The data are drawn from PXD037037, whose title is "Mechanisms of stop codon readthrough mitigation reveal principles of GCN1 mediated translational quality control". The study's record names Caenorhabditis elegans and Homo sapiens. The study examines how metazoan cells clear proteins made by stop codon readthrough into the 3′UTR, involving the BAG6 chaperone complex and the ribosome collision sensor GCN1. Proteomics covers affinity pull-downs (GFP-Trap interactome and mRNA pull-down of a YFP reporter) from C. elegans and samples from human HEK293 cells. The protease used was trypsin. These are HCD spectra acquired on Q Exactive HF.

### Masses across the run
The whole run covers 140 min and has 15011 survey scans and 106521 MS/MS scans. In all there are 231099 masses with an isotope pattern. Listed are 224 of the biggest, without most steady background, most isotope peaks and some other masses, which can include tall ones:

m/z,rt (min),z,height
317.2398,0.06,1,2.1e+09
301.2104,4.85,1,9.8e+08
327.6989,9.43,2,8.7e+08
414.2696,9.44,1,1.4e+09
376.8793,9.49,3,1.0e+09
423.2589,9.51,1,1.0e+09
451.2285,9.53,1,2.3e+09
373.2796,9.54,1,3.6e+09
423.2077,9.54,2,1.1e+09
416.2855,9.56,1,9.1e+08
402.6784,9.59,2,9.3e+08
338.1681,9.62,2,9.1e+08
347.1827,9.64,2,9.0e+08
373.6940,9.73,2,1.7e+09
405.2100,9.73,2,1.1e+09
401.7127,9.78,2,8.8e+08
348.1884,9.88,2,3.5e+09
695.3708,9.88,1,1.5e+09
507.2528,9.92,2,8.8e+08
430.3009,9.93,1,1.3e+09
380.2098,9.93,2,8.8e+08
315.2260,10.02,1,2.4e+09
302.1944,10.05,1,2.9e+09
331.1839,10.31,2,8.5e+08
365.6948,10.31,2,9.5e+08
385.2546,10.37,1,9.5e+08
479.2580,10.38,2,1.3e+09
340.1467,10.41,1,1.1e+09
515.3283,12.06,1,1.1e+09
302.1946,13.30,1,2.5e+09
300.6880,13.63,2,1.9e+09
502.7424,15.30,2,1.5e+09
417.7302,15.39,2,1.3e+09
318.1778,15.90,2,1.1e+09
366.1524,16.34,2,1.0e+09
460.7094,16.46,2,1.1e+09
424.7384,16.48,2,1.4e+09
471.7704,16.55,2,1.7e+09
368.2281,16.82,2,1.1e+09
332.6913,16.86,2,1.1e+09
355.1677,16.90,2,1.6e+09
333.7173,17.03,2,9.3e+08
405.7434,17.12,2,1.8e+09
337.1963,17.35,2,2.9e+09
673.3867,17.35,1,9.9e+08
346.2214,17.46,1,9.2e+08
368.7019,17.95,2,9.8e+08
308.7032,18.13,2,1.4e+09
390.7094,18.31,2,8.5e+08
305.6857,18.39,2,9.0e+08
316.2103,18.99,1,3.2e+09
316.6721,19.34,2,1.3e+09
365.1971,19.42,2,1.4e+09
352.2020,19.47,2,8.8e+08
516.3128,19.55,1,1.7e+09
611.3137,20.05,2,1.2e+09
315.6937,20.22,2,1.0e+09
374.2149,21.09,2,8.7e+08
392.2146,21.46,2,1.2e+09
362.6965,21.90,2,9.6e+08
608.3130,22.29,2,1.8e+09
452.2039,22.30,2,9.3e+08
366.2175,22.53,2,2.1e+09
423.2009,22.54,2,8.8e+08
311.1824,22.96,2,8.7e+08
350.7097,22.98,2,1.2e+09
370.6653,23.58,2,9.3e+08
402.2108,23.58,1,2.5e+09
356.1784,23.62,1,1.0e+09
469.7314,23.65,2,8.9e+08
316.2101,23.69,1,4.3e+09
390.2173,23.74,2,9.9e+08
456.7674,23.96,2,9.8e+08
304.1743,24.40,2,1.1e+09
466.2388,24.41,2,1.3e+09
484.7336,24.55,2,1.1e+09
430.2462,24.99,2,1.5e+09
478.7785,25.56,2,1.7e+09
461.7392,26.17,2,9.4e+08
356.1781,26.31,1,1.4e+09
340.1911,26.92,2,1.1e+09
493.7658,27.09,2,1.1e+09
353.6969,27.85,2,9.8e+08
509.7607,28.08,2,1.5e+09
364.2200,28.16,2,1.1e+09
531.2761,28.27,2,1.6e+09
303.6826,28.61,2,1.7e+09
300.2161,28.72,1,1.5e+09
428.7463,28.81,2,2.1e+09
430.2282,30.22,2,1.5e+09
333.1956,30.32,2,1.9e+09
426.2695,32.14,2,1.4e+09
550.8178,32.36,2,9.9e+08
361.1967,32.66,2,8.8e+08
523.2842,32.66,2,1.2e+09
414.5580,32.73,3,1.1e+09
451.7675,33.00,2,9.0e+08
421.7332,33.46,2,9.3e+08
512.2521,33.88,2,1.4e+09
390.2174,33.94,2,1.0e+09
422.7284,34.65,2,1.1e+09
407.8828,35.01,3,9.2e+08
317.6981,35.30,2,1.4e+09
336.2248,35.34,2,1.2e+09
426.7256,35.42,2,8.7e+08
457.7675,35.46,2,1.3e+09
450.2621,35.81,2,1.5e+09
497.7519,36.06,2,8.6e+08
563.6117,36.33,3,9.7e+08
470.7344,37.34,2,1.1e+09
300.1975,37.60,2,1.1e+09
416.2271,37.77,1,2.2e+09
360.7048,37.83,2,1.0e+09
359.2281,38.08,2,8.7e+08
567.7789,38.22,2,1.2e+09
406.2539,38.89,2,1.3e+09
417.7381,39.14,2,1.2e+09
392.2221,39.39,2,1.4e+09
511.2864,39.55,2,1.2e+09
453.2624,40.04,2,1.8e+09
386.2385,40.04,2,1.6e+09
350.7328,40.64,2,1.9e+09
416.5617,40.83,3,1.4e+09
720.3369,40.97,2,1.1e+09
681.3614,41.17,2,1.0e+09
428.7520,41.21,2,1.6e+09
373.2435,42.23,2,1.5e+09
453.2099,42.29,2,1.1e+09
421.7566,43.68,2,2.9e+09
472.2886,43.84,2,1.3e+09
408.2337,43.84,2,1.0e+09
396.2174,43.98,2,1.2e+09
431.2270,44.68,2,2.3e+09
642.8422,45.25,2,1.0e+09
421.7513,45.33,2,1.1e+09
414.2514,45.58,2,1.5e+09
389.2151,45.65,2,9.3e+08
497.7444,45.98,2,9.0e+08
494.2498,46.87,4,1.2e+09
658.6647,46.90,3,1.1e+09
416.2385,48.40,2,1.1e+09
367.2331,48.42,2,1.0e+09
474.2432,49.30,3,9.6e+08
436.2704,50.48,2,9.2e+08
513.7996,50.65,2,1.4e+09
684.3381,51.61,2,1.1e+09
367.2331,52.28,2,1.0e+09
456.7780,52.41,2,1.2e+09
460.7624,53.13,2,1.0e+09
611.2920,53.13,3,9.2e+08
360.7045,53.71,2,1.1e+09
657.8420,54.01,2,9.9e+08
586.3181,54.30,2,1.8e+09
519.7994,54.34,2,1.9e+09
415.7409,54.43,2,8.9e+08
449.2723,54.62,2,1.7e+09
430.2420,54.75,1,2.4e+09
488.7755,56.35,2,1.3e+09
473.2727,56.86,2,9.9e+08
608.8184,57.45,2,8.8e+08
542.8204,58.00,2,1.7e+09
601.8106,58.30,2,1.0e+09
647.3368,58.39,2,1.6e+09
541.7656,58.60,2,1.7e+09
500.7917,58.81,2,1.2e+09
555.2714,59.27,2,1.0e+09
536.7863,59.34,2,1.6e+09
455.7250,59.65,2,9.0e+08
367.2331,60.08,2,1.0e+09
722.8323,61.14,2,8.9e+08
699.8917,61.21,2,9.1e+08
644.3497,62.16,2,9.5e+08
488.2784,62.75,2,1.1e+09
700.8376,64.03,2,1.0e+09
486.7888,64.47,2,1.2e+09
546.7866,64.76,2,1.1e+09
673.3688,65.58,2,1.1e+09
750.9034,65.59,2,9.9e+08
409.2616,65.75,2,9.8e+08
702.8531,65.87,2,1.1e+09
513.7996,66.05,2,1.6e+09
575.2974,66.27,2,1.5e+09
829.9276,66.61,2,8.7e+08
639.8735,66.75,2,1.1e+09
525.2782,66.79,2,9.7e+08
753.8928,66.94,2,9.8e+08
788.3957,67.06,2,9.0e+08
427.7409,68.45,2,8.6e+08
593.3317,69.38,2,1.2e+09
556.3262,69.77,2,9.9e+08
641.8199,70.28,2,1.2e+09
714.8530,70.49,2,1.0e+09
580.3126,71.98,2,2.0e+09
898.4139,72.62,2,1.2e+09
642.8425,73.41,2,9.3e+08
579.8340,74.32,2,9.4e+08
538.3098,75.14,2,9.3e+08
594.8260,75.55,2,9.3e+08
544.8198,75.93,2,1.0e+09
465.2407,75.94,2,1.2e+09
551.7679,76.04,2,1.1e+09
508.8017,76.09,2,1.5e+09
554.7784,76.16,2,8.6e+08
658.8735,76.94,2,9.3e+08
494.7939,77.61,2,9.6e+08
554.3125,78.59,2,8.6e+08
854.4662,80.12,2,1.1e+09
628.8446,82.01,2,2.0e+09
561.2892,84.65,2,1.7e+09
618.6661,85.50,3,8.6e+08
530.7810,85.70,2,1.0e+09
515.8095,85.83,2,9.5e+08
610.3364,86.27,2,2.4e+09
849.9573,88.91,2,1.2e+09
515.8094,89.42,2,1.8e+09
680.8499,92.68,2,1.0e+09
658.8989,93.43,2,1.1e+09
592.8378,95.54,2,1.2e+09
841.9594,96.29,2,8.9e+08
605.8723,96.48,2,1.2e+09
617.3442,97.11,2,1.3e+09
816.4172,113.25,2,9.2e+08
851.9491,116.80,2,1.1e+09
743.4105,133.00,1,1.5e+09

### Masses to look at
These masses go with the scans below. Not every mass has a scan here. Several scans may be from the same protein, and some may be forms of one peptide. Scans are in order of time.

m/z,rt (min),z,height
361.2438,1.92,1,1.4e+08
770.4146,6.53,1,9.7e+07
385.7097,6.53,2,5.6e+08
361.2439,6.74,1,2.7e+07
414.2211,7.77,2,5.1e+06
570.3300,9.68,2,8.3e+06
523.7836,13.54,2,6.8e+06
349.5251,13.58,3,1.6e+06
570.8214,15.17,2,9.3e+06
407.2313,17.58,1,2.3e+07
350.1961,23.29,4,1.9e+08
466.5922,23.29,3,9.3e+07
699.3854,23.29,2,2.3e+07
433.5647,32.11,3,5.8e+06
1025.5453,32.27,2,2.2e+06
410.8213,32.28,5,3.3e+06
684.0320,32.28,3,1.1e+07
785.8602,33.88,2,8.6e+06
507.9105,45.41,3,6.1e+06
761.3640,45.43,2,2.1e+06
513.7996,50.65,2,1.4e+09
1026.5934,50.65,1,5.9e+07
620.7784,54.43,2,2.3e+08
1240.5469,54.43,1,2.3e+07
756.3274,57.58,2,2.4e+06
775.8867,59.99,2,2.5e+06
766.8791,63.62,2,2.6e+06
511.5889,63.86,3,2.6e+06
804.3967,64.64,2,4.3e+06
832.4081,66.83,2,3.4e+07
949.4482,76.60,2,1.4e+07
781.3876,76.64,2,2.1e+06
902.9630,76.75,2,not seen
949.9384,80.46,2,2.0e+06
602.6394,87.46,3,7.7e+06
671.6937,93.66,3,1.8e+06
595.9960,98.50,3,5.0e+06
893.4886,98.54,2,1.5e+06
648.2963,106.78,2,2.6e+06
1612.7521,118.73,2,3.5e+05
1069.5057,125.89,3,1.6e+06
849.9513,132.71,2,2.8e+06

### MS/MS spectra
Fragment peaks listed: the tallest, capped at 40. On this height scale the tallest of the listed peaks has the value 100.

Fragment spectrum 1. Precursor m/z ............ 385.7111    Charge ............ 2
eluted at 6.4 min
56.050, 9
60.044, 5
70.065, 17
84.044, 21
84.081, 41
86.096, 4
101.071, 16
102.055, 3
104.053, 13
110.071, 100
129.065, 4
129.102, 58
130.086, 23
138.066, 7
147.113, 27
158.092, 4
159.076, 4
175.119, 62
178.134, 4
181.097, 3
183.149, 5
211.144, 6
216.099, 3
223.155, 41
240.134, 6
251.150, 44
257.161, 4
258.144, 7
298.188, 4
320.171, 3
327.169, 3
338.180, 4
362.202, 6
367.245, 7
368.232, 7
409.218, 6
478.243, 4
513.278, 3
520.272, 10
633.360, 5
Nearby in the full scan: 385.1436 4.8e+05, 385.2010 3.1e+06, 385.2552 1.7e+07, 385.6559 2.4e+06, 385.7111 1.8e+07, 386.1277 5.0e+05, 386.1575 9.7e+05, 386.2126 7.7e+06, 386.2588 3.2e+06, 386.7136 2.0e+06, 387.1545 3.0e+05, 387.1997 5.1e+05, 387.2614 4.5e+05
Likeliest peptide: HLSASQK
Estimated confidence: 99%
Peak annotations: 147.113 = y1, 362.202 = y3, 520.272 = y5, 633.360 = y6, 251.150 = b2, 338.180 = b3, 409.218 = b4, 129.102 = y1-H2O, 130.086 = y1-NH3, 257.161 = y2-H2O, 258.144 = y2-NH3, 320.171 = b3-H2O, 478.243 = b5-H2O, 223.155 = a2, 159.076 = SA internal, 216.099 = SQ internal, 60.044 = S immonium, 84.044 = Q-NH3 immonium, 84.081 = K-NH3 immonium, 86.096 = L/I immonium, 101.071 = Q immonium, 110.071 = H immonium

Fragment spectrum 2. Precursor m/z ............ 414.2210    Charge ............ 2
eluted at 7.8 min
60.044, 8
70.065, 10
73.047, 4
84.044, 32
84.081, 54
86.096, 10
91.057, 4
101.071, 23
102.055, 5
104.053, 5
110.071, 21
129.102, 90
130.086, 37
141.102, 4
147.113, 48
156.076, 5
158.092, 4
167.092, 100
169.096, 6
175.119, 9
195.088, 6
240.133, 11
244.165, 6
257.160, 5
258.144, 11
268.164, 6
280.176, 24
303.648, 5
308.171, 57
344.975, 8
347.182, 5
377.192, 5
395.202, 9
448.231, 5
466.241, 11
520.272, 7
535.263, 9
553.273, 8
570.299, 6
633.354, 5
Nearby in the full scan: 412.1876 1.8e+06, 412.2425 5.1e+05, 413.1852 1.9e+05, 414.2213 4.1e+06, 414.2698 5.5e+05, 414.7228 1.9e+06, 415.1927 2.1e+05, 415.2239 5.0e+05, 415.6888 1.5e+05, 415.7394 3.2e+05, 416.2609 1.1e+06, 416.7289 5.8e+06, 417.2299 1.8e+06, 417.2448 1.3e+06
Relative to scan 1, this peptide measures about 57.02 Da heavier. Recurring here: scan 1's y1, y5 and y6. Moved by the same mass: that scan's b2 to 308.171, b3 to 395.202, b4 to 466.241.
Likeliest peptide: H[Carbamidomethyl]LSASQK
Estimated confidence: 65%
Other contenders: [Carbamidomethyl]-HLSASQK, 25%
Peak annotations, taking the likeliest candidate: 147.113 = y1, 520.272 = y5, 633.354 = y6, 308.171 = b2, 395.202 = b3, 466.241 = b4, 553.273 = b5, 129.102 = y1-H2O, 130.086 = y1-NH3, 257.160 = y2-H2O, 258.144 = y2-NH3, 377.192 = b3-H2O, 448.231 = b4-H2O, 535.263 = b5-H2O, 167.092 = a1, 280.176 = a2, 60.044 = S immonium, 84.044 = Q-NH3 immonium, 84.081 = K-NH3 immonium, 86.096 = L/I immonium, 101.071 = Q immonium, 110.071 = H immonium

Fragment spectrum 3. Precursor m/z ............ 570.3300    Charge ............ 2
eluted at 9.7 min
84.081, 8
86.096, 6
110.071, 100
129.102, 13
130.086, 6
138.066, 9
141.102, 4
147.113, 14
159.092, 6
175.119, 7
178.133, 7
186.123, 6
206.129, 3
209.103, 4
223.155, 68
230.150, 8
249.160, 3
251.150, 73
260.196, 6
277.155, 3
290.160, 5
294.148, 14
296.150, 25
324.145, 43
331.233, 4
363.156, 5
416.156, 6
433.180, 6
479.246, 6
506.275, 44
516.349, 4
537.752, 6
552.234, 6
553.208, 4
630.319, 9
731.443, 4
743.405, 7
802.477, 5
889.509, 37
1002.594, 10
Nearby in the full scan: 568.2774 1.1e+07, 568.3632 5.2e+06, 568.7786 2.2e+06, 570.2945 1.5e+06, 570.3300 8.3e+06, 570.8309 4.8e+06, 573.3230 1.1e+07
Against scan 1, the neutral mass is about 369.24 Da heavier. The peaks in common include that scan's b2 and y1. Shifted by that mass: that scan's y3 to 731.443 (y6 here), y5 to 889.509 (y8 here), y6 to 1002.594 (y9 here).
Likeliest peptide: HLSASQK[Carbamidomethyl]ALK
Estimated confidence: 90%
Peak annotations: 147.113 = y1, 260.196 = y2, 331.233 = y3, 516.349 = y4, 731.443 = y6, 802.477 = y7, 889.509 = y8, 1002.594 = y9, 251.150 = b2, 129.102 = y1-H2O, 130.086 = y1-NH3, 223.155 = a2, 84.081 = K-NH3 immonium, 86.096 = L/I immonium, 110.071 = H immonium

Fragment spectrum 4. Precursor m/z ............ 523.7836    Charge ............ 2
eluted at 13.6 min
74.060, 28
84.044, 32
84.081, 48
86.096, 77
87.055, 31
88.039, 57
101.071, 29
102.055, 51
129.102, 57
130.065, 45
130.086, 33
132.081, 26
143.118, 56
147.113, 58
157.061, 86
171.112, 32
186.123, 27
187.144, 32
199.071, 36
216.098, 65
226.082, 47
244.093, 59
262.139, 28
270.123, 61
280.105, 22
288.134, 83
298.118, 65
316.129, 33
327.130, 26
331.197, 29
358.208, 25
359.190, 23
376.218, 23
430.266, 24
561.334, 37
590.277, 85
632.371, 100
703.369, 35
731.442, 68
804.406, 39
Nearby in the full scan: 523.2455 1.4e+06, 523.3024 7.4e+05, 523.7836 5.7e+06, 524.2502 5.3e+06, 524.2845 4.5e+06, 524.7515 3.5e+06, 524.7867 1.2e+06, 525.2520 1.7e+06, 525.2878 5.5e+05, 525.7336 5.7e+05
Likeliest peptide: EWVAK[Carbamidomethyl]QTK
Estimated confidence: 90%
Peak annotations: 147.113 = y1, 376.218 = y3, 561.334 = y4, 632.371 = y5, 731.442 = y6, 316.129 = b2, 129.102 = y1-H2O, 130.086 = y1-NH3, 358.208 = y3-H2O, 359.190 = y3-NH3, 298.118 = b2-H2O, 102.055 = a1, 288.134 = a2, 74.060 = T immonium, 84.044 = E-H2O immonium, 84.081 = K-NH3 immonium, 101.071 = Q immonium

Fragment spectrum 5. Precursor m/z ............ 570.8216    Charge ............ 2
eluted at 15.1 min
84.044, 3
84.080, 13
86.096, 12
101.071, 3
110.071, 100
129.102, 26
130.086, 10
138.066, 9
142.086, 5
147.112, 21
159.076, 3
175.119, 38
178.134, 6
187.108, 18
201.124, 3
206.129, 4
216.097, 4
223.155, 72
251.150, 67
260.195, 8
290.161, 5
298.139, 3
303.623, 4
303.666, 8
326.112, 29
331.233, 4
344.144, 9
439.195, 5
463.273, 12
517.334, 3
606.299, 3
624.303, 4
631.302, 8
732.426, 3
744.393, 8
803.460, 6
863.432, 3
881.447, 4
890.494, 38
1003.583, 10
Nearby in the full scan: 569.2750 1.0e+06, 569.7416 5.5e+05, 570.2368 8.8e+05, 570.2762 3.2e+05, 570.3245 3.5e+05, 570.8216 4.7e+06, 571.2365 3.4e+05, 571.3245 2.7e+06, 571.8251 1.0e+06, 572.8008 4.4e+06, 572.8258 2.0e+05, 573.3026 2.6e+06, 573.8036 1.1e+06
Compared with scan 3, the neutral mass is about 0.98 Da heavier. The peaks in common include scan 3's b2, y1, y2 and y3. Shifted by that mass: scan 3's y4 to 517.334, y6 to 732.426, y7 to 803.460, y8 to 890.494, y9 to 1003.583.
Likeliest peptide: HLSASQK[Carboxymethyl]ALK
Estimated confidence: 75%
Other contenders: something unlisted, 25%
Peak annotations: 147.112 = y1, 260.195 = y2, 331.233 = y3, 517.334 = y4, 732.426 = y6, 803.460 = y7, 890.494 = y8, 1003.583 = y9, 251.150 = b2, 624.303 = b6, 881.447 = b8, 129.102 = y1-H2O, 130.086 = y1-NH3, 606.299 = b6-H2O, 863.432 = b8-H2O, 223.155 = a2, 159.076 = SA internal, 201.124 = LS internal, 216.097 = SQ internal, 84.044 = Q-NH3 immonium, 84.080 = K-NH3 immonium, 86.096 = L/I immonium, 101.071 = Q immonium, 110.071 = H immonium

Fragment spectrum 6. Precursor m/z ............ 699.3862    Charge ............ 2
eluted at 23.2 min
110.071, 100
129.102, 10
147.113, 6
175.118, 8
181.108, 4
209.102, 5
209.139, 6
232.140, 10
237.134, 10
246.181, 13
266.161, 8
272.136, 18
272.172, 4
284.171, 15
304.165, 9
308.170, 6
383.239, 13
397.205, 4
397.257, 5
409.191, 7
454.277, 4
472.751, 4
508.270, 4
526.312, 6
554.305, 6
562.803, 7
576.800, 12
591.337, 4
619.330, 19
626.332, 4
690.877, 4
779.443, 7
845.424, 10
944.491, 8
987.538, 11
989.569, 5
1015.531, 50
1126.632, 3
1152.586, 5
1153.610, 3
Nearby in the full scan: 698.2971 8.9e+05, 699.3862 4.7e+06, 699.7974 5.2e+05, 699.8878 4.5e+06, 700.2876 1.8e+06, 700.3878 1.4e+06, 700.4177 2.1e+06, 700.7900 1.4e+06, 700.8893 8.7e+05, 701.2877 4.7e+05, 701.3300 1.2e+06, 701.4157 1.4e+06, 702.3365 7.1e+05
Likeliest peptide: RDHPLPEVAHVK
Estimated confidence: 99%
Peak annotations: 147.113 = y1, 246.181 = y2, 383.239 = y3, 454.277 = y4, 779.443 = y7, 989.569 = y9, 1126.632 = y10, 272.136 = b2, 409.191 = b3, 619.330 = b5, 845.424 = b7, 944.491 = b8, 472.751 = b8 2+, 1015.531 = b9, 508.270 = b9 2+, 1152.586 = b10, 576.800 = b10 2+, 626.332 = b11 2+, 129.102 = y1-H2O, 591.337 = a5, 987.538 = a9, 690.877 = parent-NH3 2+, 181.108 = AH-CO internal, 209.102 = AH internal, 209.139 = HV-CO internal, 237.134 = HV internal, 308.170 = VAH internal, 397.205 = PEVA internal, 110.071 = H immonium

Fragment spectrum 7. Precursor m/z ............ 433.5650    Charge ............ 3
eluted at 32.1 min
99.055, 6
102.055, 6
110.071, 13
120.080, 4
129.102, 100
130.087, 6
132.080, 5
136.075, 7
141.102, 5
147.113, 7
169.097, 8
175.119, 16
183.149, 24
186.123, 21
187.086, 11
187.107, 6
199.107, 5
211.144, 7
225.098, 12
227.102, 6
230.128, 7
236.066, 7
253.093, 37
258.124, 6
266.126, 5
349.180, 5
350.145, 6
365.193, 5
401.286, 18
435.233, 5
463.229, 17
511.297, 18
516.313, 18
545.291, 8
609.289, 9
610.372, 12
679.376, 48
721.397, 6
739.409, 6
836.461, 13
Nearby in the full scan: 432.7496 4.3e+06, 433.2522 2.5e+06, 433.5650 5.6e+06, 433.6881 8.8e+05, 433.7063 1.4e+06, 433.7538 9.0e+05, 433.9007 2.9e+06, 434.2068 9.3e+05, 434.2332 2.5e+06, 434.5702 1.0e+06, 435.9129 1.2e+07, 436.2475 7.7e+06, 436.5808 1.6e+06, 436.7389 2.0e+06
Likeliest peptide: DHPLPEVAH[Carbamidomethyl]VK
Estimated confidence: 70%
Other contenders: something unlisted, 30%
Peak annotations: 147.113 = y1, 511.297 = y4, 610.372 = y5, 739.409 = y6, 836.461 = y7, 253.093 = b2, 350.145 = b3, 463.229 = b4, 129.102 = y1-H2O, 130.087 = y1-NH3, 721.397 = y6-H2O, 225.098 = a2, 435.233 = a4, 365.193 = VAH[Carbamidomethyl] internal, 102.055 = E immonium, 110.071 = H immonium

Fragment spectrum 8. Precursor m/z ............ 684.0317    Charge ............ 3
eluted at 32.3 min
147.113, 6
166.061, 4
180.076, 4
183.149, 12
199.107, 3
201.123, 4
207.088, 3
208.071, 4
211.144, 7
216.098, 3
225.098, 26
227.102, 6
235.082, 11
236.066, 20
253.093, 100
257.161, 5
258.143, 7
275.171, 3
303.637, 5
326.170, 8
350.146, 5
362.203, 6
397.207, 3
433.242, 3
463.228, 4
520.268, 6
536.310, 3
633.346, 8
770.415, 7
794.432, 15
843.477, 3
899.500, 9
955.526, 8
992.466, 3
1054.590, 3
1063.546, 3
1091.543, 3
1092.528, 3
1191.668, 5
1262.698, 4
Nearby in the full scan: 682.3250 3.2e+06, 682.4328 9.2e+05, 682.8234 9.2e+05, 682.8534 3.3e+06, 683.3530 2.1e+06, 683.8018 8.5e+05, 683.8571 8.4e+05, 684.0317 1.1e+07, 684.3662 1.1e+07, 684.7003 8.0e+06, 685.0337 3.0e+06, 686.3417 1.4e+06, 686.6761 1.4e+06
Relative to scan 1, the neutral mass is about 1279.67 Da heavier. Shared peaks include that scan's y1, y3 and y5.
Likeliest peptide: DHPLPEVAHVK[Carbamidomethyl]HLSASQK
Estimated confidence: 90%
Peak annotations: 147.113 = y1, 275.171 = y2, 362.203 = y3, 433.242 = y4, 520.268 = y5, 770.415 = y7, 955.526 = y8, 1054.590 = y9, 1191.668 = y10, 1262.698 = y11, 794.432 = y14 2+, 899.500 = y16 2+, 253.093 = b2, 350.146 = b3, 463.228 = b4, 257.161 = y2-H2O, 258.143 = y2-NH3, 235.082 = b2-H2O, 225.098 = a2, 183.149 = PL-CO internal, 199.107 = PE-CO internal, 201.123 = LS internal, 211.144 = PL internal, 216.098 = SQ internal, 227.102 = PE internal, 326.170 = PEV internal, 397.207 = PEVA internal, 536.310 = PLPEV internal

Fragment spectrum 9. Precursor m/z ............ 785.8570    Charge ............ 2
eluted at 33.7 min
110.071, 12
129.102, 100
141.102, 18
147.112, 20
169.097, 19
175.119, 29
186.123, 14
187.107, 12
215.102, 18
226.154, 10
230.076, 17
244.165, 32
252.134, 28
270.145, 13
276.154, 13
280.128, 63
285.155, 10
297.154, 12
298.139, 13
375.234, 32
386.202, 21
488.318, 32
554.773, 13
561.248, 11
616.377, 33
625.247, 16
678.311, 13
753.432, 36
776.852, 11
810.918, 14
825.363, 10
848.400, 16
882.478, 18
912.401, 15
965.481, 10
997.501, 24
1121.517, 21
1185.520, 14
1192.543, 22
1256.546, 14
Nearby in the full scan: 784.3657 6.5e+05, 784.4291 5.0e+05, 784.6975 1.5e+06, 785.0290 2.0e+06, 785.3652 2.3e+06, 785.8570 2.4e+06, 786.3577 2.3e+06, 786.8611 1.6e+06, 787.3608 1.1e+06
Likeliest peptide: EK[Carbamidomethyl]ASWSSLSM[Oxidation]DEK
Estimated confidence: 60%
Other contenders: [Carbamidomethyl]-EKASWSSLSM[Oxidation]DEK, 10%; something unlisted, 30%
Peak annotations, taking the likeliest candidate: 147.112 = y1, 276.154 = y2, 625.247 = y5, 825.363 = y7, 912.401 = y8, 1256.546 = y11, 386.202 = b3, 129.102 = y1-H2O, 561.248 = y5-CH4SO, 848.400 = y8-CH4SO, 1192.543 = y11-CH4SO, 297.154 = b2-H2O, 298.139 = b2-NH3, 776.852 = parent-H2O 2+

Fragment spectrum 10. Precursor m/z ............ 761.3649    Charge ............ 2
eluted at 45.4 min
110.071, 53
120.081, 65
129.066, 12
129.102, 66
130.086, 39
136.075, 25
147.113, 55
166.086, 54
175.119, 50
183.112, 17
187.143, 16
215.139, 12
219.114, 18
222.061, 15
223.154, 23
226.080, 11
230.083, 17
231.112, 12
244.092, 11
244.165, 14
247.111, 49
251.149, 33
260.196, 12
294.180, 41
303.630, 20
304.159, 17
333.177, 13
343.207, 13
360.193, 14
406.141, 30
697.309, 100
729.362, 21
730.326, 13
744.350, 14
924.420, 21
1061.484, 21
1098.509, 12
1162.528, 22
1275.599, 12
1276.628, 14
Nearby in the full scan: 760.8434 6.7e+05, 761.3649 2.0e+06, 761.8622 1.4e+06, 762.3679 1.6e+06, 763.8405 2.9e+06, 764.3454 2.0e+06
Likeliest peptide: VM[Oxidation]ITHC[Carbamidomethyl]NLNEFK
Estimated confidence: 99%
Peak annotations: 147.113 = y1, 294.180 = y2, 924.420 = y7, 1061.484 = y8, 1162.528 = y9, 1275.599 = y10, 247.111 = b2, 360.193 = b3, 129.102 = y1-H2O, 130.086 = y1-NH3, 183.112 = b2-CH4SO, 219.114 = a2, 729.362 = parent-CH4SO 2+, 110.071 = H immonium, 120.081 = F immonium

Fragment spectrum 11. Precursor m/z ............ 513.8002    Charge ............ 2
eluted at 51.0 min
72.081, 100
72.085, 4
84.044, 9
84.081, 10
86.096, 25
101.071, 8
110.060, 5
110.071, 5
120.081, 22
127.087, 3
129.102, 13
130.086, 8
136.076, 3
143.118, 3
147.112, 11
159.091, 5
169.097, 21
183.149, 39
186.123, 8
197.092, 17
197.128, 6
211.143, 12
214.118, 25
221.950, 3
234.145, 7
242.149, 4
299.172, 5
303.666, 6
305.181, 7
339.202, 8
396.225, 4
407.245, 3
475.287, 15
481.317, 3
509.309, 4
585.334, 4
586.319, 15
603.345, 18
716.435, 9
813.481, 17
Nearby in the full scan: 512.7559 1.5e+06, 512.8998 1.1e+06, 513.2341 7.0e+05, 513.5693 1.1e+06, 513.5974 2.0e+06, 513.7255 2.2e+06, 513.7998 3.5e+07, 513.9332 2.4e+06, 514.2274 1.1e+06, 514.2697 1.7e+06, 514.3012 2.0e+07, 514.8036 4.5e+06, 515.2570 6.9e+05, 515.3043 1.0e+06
Likeliest peptide: VNPIQGLASK
Estimated confidence: 99%
Peak annotations: 147.112 = y1, 234.145 = y2, 305.181 = y3, 475.287 = y5, 603.345 = y6, 716.435 = y7, 813.481 = y8, 407.245 = y8 2+, 214.118 = b2, 129.102 = y1-H2O, 130.086 = y1-NH3, 585.334 = y6-H2O, 586.319 = y6-NH3, 197.092 = b2-NH3, 186.123 = a2, 183.149 = PI-CO internal, 211.143 = PI internal, 242.149 = IQ internal, 299.172 = IQG internal, 339.202 = PIQ internal, 396.225 = PIQG internal, 509.309 = PIQGL internal, 72.081 = V immonium, 84.044 = Q-NH3 immonium, 84.081 = K-NH3 immonium, 86.096 = L/I immonium, 101.071 = Q immonium

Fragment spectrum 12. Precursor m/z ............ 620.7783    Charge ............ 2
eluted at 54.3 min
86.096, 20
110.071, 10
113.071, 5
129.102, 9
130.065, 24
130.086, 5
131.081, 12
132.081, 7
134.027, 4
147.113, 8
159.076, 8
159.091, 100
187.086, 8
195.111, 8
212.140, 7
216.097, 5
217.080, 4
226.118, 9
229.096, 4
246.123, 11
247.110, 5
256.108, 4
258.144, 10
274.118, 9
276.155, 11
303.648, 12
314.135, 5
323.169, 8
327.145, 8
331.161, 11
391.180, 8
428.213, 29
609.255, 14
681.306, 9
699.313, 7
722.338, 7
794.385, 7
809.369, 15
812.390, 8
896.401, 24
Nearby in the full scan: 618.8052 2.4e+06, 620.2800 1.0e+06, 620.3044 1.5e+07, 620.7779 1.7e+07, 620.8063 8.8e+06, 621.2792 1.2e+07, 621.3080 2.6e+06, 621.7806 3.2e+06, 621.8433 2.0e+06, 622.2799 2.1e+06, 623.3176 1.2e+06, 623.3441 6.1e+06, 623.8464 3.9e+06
Likeliest peptide: ASWSSLSMDEK
Estimated confidence: 99%
Peak annotations: 147.113 = y1, 276.155 = y2, 391.180 = y3, 609.255 = y5, 722.338 = y6, 809.369 = y7, 896.401 = y8, 159.076 = b2, 129.102 = y1-H2O, 130.086 = y1-NH3, 258.144 = y2-H2O, 327.145 = b3-H2O, 131.081 = a2, 246.123 = SW-CO internal, 256.108 = SW-H2O internal, 274.118 = SW internal, 86.096 = L/I immonium, 159.091 = W immonium

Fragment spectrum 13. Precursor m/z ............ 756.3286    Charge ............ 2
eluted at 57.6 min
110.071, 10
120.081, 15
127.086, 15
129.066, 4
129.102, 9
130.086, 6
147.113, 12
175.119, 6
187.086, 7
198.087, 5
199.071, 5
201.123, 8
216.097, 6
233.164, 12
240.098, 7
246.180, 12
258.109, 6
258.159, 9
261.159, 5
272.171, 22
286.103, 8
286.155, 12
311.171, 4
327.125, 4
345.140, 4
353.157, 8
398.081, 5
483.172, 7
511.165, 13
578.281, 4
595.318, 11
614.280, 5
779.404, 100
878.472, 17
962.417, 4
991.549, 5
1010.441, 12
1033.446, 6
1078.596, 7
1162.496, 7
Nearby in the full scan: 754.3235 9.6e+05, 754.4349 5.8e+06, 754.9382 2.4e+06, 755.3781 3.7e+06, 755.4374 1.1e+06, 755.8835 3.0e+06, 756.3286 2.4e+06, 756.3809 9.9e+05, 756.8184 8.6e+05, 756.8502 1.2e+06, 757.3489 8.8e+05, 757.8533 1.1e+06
Likeliest peptide: VWEAQM[Oxidation]WTC[Carbamidomethyl]ER
Estimated confidence: 60%
Other contenders: something unlisted, 40%
Peak annotations: 175.119 = y1, 286.155 = b2, 962.417 = y7-CH4SO, 1033.446 = y8-CH4SO, 1162.496 = y9-CH4SO, 258.159 = a2

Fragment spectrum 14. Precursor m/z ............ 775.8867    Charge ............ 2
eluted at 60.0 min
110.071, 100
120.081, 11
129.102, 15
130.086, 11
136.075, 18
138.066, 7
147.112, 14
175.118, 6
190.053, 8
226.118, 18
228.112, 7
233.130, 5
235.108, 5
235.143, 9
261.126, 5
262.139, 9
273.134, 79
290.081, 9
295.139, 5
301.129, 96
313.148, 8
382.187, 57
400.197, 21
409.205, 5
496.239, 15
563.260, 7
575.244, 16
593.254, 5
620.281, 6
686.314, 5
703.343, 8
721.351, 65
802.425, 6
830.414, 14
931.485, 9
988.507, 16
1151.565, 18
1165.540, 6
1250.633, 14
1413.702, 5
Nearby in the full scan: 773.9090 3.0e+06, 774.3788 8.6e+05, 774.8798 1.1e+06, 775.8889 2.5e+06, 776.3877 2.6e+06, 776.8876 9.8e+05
Likeliest peptide: HYVYGPLPQSFDK
Estimated confidence: 99%
Peak annotations: 147.112 = y1, 262.139 = y2, 409.205 = y3, 496.239 = y4, 721.351 = y6, 931.485 = y8, 988.507 = y9, 1151.565 = y10, 1250.633 = y11, 1413.702 = y12, 301.129 = b2, 400.197 = b3, 563.260 = b4, 620.281 = b5, 830.414 = b7, 129.102 = y1-H2O, 130.086 = y1-NH3, 703.343 = y6-H2O, 382.187 = b3-H2O, 273.134 = a2, 802.425 = a7, 226.118 = PQ internal, 235.108 = SF internal, 295.139 = PQS-H2O internal, 313.148 = PQS internal, 575.244 = PQSFD internal, 110.071 = H immonium, 120.081 = F immonium, 136.075 = Y immonium

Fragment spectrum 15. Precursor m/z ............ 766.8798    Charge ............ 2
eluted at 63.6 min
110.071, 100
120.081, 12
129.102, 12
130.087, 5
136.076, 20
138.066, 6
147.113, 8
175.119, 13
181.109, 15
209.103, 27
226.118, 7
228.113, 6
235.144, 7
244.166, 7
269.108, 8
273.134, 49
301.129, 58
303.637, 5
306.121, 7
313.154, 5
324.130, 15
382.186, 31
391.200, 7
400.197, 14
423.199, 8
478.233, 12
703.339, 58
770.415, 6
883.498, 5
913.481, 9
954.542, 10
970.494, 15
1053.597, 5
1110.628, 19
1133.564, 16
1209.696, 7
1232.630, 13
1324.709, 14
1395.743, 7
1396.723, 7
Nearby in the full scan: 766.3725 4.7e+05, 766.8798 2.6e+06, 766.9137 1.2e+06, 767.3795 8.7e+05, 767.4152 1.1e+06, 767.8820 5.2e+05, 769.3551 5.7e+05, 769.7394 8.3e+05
Against scan 14, this peptide measures about 18.01 Da lighter. The peaks in common include scan 14's b2, b3 and y1. Moved by the same mass: that scan's y3 to 391.200, y4 to 478.233, y6 to 703.339, y8 to 913.481, y9 to 970.494.
Likeliest peptide: HYVYGPLPQSFD[Dehydrated]K
Estimated confidence: 90%
Peak annotations: 147.113 = y1, 391.200 = y3, 478.233 = y4, 703.339 = y6, 913.481 = y8, 970.494 = y9, 1133.564 = y10, 1232.630 = y11, 301.129 = b2, 400.197 = b3, 129.102 = y1-H2O, 130.087 = y1-NH3, 226.118 = y2-H2O, 382.186 = b3-H2O, 273.134 = a2, 110.071 = H immonium, 120.081 = F immonium, 136.076 = Y immonium

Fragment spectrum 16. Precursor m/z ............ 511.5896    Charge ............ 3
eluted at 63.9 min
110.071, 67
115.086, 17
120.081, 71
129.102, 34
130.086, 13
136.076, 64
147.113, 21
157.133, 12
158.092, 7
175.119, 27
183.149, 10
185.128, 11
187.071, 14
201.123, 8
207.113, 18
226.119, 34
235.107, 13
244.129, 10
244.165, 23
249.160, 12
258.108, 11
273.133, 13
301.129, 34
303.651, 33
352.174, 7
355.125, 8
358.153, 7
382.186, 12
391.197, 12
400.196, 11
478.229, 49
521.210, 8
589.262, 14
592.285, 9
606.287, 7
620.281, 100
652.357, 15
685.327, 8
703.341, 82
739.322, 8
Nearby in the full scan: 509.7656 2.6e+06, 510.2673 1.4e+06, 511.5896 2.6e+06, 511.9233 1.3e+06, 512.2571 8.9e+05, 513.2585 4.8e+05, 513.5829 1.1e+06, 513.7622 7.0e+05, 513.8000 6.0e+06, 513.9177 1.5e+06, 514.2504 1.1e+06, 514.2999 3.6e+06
Same neutral mass as scan 15, in a different charge state and at about the same time. Recurring here: scan 15's b2, b3, y1, y3, y4 and y6.
Likeliest peptide: HYVYGPLPQSFD[Dehydrated]K
Estimated confidence: 90%
Peak annotations: 147.113 = y1, 244.129 = y2, 391.197 = y3, 478.229 = y4, 606.287 = y5, 703.341 = y6, 352.174 = y6 2+, 301.129 = b2, 400.196 = b3, 620.281 = b5, 129.102 = y1-H2O, 130.086 = y1-NH3, 226.119 = y2-H2O, 589.262 = y5-NH3, 685.327 = y6-H2O, 382.186 = b3-H2O, 273.133 = a2, 592.285 = a5, 207.113 = SF-CO internal, 235.107 = SF internal, 110.071 = H immonium, 120.081 = F immonium, 136.076 = Y immonium

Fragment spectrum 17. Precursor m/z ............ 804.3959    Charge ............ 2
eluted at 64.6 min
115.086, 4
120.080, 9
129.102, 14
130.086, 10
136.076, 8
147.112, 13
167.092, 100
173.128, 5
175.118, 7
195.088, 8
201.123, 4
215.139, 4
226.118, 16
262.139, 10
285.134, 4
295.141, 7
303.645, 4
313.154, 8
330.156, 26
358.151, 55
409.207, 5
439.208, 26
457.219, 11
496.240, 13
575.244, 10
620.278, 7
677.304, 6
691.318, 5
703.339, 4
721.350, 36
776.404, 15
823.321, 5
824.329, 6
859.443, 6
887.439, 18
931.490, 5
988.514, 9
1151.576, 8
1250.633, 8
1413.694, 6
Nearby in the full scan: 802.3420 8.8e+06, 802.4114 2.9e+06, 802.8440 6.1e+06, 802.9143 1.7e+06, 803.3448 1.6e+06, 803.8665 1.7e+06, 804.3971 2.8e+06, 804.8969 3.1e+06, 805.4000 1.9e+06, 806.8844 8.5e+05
Compared with scan 14, this peptide measures about 57.02 Da heavier. The peaks in common include that scan's y3, y4, y6, y8, y9, y10, y11 and y12. Shifted by that mass: that scan's b2 to 358.151, b3 to 457.219, b4 to 620.278, b5 to 677.304, b7 to 887.439.
Likeliest peptide: H[Carbamidomethyl]YVYGPLPQSFDK
Estimated confidence: 80%
Other contenders: [Carbamidomethyl]-HYVYGPLPQSFDK, 10%
Peak annotations, taking the likeliest candidate: 147.112 = y1, 262.139 = y2, 409.207 = y3, 496.240 = y4, 721.350 = y6, 931.490 = y8, 988.514 = y9, 1151.576 = y10, 1250.633 = y11, 1413.694 = y12, 358.151 = b2, 457.219 = b3, 620.278 = b4, 677.304 = b5, 887.439 = b7, 129.102 = y1-H2O, 130.086 = y1-NH3, 703.339 = y6-H2O, 439.208 = b3-H2O, 167.092 = a1, 330.156 = a2, 859.443 = a7, 226.118 = PQ internal, 575.244 = PQSFD internal, 120.080 = F immonium, 136.076 = Y immonium

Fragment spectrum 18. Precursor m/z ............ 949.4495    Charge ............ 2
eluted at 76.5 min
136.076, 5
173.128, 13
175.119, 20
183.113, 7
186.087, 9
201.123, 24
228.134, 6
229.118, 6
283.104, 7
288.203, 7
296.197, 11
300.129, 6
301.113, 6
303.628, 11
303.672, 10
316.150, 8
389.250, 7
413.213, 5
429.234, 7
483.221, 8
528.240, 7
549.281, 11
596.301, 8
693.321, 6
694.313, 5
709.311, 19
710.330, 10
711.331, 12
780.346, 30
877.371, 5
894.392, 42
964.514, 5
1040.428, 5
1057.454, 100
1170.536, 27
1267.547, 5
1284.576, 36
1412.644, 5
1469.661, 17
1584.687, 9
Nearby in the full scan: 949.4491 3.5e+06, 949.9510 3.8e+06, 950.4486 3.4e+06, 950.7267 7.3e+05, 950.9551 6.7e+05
Likeliest peptide: LSLDGQNIYNAC[Carbamidomethyl]C[Carbamidomethyl]TLR
Estimated confidence: 99%
Peak annotations: 175.119 = y1, 288.203 = y2, 389.250 = y3, 549.281 = y4, 709.311 = y5, 780.346 = y6, 894.392 = y7, 1057.454 = y8, 1170.536 = y9, 1284.576 = y10, 1412.644 = y11, 1469.661 = y12, 1584.687 = y13, 201.123 = b2, 429.234 = b4, 877.371 = y7-NH3, 1040.428 = y8-NH3, 1267.547 = y10-NH3, 183.113 = b2-H2O, 296.197 = b3-H2O, 596.301 = b6-H2O, 711.331 = b7-NH3, 173.128 = a2, 186.087 = GQ internal, 228.134 = NI internal, 229.118 = LD internal, 300.129 = GQN internal, 301.113 = DGQ internal, 316.150 = SLD internal, 413.213 = GQNI internal, 136.076 = Y immonium

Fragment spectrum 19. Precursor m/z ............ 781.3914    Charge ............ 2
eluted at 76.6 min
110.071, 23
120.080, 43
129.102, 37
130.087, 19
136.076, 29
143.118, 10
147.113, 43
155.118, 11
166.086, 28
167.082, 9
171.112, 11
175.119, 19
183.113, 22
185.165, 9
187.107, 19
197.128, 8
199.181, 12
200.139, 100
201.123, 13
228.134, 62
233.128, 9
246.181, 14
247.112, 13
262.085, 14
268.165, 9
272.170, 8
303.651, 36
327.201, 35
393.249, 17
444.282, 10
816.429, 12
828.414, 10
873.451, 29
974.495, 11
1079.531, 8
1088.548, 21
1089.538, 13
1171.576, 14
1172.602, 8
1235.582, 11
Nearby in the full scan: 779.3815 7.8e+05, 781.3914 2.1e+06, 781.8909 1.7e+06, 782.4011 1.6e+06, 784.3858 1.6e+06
Likeliest peptide: NLVM[Oxidation]NTGPYYFVK
Estimated confidence: 99%
Peak annotations: 147.113 = y1, 246.181 = y2, 393.249 = y3, 816.429 = y6, 873.451 = y7, 974.495 = y8, 1088.548 = y9, 1235.582 = y10, 228.134 = b2, 327.201 = b3, 129.102 = y1-H2O, 130.087 = y1-NH3, 1171.576 = y10-CH4SO, 200.139 = a2, 247.112 = VM[Oxidation] internal, 262.085 = M[Oxidation]N internal, 120.080 = F immonium, 136.076 = Y immonium

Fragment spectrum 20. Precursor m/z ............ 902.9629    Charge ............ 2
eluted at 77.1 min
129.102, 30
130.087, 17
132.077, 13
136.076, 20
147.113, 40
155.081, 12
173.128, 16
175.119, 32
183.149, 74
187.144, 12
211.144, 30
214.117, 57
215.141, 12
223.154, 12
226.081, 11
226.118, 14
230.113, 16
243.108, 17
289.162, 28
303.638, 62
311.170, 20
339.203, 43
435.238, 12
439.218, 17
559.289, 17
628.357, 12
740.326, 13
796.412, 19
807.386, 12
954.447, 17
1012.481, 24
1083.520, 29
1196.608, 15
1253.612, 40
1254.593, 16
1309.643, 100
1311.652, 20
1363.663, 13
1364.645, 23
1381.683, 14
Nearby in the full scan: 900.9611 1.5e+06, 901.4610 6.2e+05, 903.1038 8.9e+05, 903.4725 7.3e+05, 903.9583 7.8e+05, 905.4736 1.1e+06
Against scan 11, this peptide measures about 778.33 Da heavier. Recurring here: scan 11's b2 and y1. Shifted by that mass, divided by the ion's charge: that scan's y2 to 1012.481 (y7 here), y3 to 1083.520 (y8 here), y5 to 1253.612 (y10 here), y6 to 1381.683 (y11 here), y8 2+ to 796.412 (y13 2+ here).
Likeliest peptide: VNPIQGLASK[Carbamidomethyl]WDYEK
Estimated confidence: 75%
Other contenders: something unlisted, 25%
Peak annotations: 147.113 = y1, 439.218 = y3, 740.326 = y5, 1012.481 = y7, 1083.520 = y8, 1196.608 = y9, 1253.612 = y10, 1381.683 = y11, 796.412 = y13 2+, 214.117 = b2, 311.170 = b3, 129.102 = y1-H2O, 130.087 = y1-NH3, 1363.663 = y11-H2O, 1364.645 = y11-NH3, 339.203 = PIQ internal, 136.076 = Y immonium

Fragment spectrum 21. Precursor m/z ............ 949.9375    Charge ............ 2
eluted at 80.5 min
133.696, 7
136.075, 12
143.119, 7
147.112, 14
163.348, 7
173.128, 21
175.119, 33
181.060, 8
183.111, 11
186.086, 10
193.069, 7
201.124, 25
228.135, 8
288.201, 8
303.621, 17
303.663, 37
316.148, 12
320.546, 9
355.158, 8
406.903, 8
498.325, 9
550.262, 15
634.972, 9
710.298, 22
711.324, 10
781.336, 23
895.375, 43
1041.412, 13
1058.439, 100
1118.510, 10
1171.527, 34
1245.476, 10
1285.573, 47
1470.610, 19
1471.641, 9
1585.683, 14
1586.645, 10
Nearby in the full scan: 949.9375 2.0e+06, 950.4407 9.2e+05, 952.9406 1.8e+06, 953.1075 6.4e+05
Likeliest peptide: no peptide assigned

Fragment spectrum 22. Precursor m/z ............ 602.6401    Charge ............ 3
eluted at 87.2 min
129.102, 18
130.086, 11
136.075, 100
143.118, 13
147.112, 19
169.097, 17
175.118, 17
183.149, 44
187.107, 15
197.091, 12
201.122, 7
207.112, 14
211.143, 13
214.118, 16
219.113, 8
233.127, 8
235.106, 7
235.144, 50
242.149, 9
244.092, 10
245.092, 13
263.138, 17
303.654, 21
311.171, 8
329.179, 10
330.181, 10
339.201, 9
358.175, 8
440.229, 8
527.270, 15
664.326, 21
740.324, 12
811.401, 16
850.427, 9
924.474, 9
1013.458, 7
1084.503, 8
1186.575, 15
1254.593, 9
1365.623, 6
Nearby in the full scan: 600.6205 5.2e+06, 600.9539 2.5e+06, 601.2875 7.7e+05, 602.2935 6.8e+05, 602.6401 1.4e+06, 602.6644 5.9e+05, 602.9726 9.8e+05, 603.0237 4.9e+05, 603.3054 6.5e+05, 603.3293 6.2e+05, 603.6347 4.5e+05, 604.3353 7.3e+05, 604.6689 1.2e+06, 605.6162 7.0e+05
Relative to scan 11, the neutral mass is about 779.31 Da heavier. Recurring here: scan 11's b2 and y1. Moved by the same mass: that scan's y2 to 1013.458 (y7 here), y3 to 1084.503 (y8 here), y5 to 1254.593 (y10 here).
Likeliest peptide: VNPIQGLASK[Carboxymethyl]WDYEK
Estimated confidence: 75%
Other contenders: something unlisted, 25%
Peak annotations: 147.112 = y1, 740.324 = y5, 1013.458 = y7, 1084.503 = y8, 1254.593 = y10, 214.118 = b2, 311.171 = b3, 129.102 = y1-H2O, 130.086 = y1-NH3, 1365.623 = y11-NH3, 197.091 = b2-NH3, 242.149 = GLA internal, 329.179 = GLAS internal, 339.201 = PIQ internal, 136.075 = Y immonium

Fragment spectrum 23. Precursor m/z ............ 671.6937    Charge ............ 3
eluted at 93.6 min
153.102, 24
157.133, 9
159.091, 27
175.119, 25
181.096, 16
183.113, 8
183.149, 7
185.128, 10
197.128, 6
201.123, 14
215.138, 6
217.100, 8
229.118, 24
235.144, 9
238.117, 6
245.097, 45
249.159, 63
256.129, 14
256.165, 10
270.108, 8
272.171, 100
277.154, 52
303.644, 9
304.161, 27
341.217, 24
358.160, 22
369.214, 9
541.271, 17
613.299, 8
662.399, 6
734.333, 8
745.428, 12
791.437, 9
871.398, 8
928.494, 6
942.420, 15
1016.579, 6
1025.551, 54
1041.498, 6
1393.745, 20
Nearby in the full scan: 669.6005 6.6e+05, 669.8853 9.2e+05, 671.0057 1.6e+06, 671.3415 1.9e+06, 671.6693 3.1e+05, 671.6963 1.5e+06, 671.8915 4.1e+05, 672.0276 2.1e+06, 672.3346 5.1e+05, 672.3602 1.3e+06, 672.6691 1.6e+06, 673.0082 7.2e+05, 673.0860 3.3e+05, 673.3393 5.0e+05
Likeliest peptide: LYVPM[Oxidation]PTGIPHENIFIR
Estimated confidence: 90%
Peak annotations: 175.119 = y1, 662.399 = y5, 791.437 = y6, 928.494 = y7, 1025.551 = y8, 1393.745 = y12, 277.154 = b2, 249.159 = a2, 238.117 = PTG-H2O internal, 256.129 = PTG internal, 369.214 = PTGI internal, 613.299 = PM[Oxidation]PTGI internal

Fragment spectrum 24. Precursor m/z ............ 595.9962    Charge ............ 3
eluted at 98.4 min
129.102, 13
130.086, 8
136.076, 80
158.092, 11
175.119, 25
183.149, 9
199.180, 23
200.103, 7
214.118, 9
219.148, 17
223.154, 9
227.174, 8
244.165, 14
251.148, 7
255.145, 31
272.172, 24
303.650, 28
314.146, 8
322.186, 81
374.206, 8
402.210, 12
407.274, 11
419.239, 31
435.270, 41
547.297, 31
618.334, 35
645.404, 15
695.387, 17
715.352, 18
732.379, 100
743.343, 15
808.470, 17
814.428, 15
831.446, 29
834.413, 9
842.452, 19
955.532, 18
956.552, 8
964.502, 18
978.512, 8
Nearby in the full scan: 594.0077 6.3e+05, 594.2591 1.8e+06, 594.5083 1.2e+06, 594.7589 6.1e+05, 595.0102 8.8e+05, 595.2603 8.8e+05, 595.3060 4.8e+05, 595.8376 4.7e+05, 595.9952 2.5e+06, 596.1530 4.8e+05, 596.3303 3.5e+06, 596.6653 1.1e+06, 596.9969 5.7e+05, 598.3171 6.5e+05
Likeliest peptide: IAHIPLYFVNAQFPR
Estimated confidence: 99%
Peak annotations: 175.119 = y1, 272.172 = y2, 419.239 = y3, 547.297 = y4, 618.334 = y5, 732.379 = y6, 831.446 = y7, 978.512 = y8, 322.186 = b3, 435.270 = b4, 645.404 = b6, 808.470 = b7, 955.532 = b8, 158.092 = y1-NH3, 255.145 = y2-NH3, 402.210 = y3-NH3, 715.352 = y6-NH3, 407.274 = a4, 200.103 = AQ internal, 214.118 = VN internal, 223.154 = HI-CO internal, 251.148 = HI internal, 314.146 = NAQ internal, 374.206 = PLY internal, 136.076 = Y immonium

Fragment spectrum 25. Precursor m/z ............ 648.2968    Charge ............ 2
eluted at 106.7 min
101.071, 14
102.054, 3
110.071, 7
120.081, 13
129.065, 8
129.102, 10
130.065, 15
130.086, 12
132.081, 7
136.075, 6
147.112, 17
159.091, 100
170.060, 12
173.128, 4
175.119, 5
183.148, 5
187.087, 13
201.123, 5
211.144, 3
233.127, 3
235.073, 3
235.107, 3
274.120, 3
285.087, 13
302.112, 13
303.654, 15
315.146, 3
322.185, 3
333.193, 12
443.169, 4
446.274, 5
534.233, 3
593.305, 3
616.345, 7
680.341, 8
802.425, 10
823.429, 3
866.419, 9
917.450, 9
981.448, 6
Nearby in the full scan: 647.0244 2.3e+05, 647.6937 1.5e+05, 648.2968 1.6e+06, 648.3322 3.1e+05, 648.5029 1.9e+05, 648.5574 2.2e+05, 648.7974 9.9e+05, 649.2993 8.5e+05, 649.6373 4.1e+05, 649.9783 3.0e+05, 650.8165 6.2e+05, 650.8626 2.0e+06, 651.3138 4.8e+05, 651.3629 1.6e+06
Likeliest peptide: GAWDWSM[Oxidation]LWK
Estimated confidence: 99%
Peak annotations: 147.112 = y1, 333.193 = y2, 446.274 = y3, 593.305 = y4, 680.341 = y5, 866.419 = y6, 981.448 = y7, 129.065 = b2, 315.146 = b3, 129.102 = y1-H2O, 130.086 = y1-NH3, 616.345 = y5-CH4SO, 802.425 = y6-CH4SO, 917.450 = y7-CH4SO, 101.071 = a2, 235.073 = SM[Oxidation] internal, 274.120 = WS internal, 302.112 = WD internal, 534.233 = WSM[Oxidation]L internal, 159.091 = W immonium

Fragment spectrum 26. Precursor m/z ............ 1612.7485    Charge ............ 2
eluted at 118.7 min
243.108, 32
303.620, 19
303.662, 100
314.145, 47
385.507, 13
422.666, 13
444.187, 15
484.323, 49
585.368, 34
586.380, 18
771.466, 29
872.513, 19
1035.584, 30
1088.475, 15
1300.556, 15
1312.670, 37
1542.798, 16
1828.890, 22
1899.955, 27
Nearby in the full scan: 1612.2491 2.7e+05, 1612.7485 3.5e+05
Likeliest peptide: NQAFIEM[Oxidation]N[Deamidated]TEEAANTMVNYYTSVTPVLR as its M+1 isotope
Estimated confidence: 70%
Other contenders: NQAFIEM[Oxidation]NTEEAANTMVNYYTSVTPVLR as its M+2 isotope, 15%
Peak annotations, taking the likeliest candidate: 484.323 = y4, 585.368 = y5, 771.466 = y7, 872.513 = y8, 1035.584 = y9, 1312.670 = y11, 1542.798 = y13, 1828.890 = y16, 1899.955 = y17, 243.108 = b2, 314.145 = b3, 444.187 = b4-NH3

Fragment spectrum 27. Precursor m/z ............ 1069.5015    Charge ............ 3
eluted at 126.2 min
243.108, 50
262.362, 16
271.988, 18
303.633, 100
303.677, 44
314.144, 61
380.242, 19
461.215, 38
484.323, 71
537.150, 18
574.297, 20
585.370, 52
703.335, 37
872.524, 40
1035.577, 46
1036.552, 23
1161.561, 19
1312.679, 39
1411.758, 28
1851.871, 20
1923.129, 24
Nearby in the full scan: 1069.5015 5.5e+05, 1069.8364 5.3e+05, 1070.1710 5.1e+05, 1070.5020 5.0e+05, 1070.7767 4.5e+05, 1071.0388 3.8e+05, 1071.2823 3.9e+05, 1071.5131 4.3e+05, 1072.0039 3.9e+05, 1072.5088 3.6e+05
Likeliest peptide: NQAFIEMNTEEAANTMVNYYTSVTPVLR
Estimated confidence: 90%
Peak annotations: 484.323 = y4, 585.370 = y5, 872.524 = y8, 1035.577 = y9, 1312.679 = y11, 1411.758 = y12, 243.108 = b2, 314.144 = b3, 461.215 = b4, 574.297 = b5, 703.335 = b6

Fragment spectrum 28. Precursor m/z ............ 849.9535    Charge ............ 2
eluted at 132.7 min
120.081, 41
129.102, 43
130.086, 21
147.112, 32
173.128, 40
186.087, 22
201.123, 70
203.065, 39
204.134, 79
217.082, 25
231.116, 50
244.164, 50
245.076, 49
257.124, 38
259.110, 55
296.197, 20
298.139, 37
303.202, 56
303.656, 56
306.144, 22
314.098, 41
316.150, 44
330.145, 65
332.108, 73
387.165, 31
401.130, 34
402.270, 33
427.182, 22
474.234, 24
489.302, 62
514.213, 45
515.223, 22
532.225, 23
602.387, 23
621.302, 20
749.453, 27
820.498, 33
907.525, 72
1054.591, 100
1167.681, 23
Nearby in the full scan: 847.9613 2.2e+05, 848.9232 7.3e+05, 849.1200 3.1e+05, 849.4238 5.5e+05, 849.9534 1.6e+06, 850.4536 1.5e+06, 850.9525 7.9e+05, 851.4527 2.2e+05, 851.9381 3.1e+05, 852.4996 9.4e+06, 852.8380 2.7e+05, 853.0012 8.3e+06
Likeliest peptide: LSDESIFSAFLSVVGK
Estimated confidence: 99%
Peak annotations: 147.112 = y1, 204.134 = y2, 303.202 = y3, 402.270 = y4, 489.302 = y5, 602.387 = y6, 749.453 = y7, 820.498 = y8, 907.525 = y9, 1054.591 = y10, 1167.681 = y11, 201.123 = b2, 316.150 = b3, 532.225 = b5, 129.102 = y1-H2O, 130.086 = y1-NH3, 298.139 = b3-H2O, 427.182 = b4-H2O, 514.213 = b5-H2O, 173.128 = a2, 203.065 = SD internal, 217.082 = ES internal, 245.076 = DE internal, 306.144 = FSA internal, 314.098 = SDE-H2O internal, 332.108 = SDE internal, 120.081 = F immonium

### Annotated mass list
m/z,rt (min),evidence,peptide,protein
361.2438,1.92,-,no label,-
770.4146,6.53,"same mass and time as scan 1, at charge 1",HLSASQK,COX4I1
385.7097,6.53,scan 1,HLSASQK,COX4I1
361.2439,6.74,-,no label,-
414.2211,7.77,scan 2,H[Carbamidomethyl]LSASQK (site uncertain),COX4I1
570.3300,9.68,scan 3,HLSASQK[Carbamidomethyl]ALK,COX4I1
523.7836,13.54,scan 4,EWVAK[Carbamidomethyl]QTK,COX4I1
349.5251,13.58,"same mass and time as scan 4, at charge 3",EWVAK[Carbamidomethyl]QTK,COX4I1
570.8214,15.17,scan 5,HLSASQK[Carboxymethyl]ALK (uncertain),"COX4I1, if the peptide is right"
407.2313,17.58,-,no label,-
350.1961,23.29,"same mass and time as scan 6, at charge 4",RDHPLPEVAHVK,COX4I1
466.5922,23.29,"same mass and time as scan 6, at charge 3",RDHPLPEVAHVK,COX4I1
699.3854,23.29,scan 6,RDHPLPEVAHVK,COX4I1
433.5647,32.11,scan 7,DHPLPEVAH[Carbamidomethyl]VK (uncertain),"COX4I1, if the peptide is right"
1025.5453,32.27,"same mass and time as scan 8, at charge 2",DHPLPEVAHVK[Carbamidomethyl]HLSASQK,COX4I1
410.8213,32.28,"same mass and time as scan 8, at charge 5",DHPLPEVAHVK[Carbamidomethyl]HLSASQK,COX4I1
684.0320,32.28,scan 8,DHPLPEVAHVK[Carbamidomethyl]HLSASQK,COX4I1
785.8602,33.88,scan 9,EK[Carbamidomethyl]ASWSSLSM[Oxidation]DEK (uncertain),"COX4I1, if the peptide is right"
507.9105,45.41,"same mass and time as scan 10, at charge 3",VM[Oxidation]ITHC[Carbamidomethyl]NLNEFK,GALNT7
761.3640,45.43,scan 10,VM[Oxidation]ITHC[Carbamidomethyl]NLNEFK,GALNT7
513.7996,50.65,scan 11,VNPIQGLASK,COX4I1
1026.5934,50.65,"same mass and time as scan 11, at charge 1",VNPIQGLASK,COX4I1
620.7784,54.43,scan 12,ASWSSLSMDEK,COX4I1
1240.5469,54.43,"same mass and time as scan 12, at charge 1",ASWSSLSMDEK,COX4I1
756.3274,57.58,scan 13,VWEAQM[Oxidation]WTC[Carbamidomethyl]ER (uncertain),"AAAS, if the peptide is right"
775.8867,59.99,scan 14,HYVYGPLPQSFDK,COX4I1
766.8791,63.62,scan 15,HYVYGPLPQSFD[Dehydrated]K,COX4I1
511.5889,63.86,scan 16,HYVYGPLPQSFD[Dehydrated]K,COX4I1
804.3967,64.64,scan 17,H[Carbamidomethyl]YVYGPLPQSFDK (site uncertain),COX4I1
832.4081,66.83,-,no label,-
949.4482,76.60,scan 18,LSLDGQNIYNAC[Carbamidomethyl]C[Carbamidomethyl]TLR,PTBP1
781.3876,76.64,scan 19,NLVM[Oxidation]NTGPYYFVK,RPP40
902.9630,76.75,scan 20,VNPIQGLASK[Carbamidomethyl]WDYEK (uncertain),"COX4I1, if the peptide is right"
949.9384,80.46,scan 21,no label,-
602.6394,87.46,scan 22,VNPIQGLASK[Carboxymethyl]WDYEK (uncertain),"COX4I1, if the peptide is right"
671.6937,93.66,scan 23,LYVPM[Oxidation]PTGIPHENIFIR,ABHD13
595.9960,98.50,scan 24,IAHIPLYFVNAQFPR,AAAS
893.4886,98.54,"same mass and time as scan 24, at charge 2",IAHIPLYFVNAQFPR,AAAS
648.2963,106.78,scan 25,GAWDWSM[Oxidation]LWK,GALNT7
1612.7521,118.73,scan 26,NQAFIEM[Oxidation]N[Deamidated]TEEAANTMVNYYTSVTPVLR as its M+1 isotope (uncertain),PTBP1
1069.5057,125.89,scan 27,NQAFIEMNTEEAANTMVNYYTSVTPVLR,PTBP1
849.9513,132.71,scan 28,LSDESIFSAFLSVVGK,NCAPD2

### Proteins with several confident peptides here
- Scans 1, 2, 3, 4, 6, 8, 11, 12, 14, 15, 16 and 17: 8 peptides of Cytochrome c oxidase subunit 4 isoform 1, mitochondrial (COX4I1, P13073, Homo sapiens). These scans cover residues 42-63, 68-78, 123-143 and 150-159 of its 169 residues. Scans 5, 7, 9, 20 and 22 may belong here too.
- Scans 10 and 25: 2 peptides of N-acetylgalactosaminyltransferase 7 (GALNT7, Q86SF2, Homo sapiens). These scans cover residues 354-363 and 595-606 of its 657 residues.
- Scans 18, 26 and 27: 2 peptides of Polypyrimidine tract-binding protein 1 (PTBP1, P26599, Homo sapiens). These scans cover residues 95-122 and 239-254 of its 557 residues.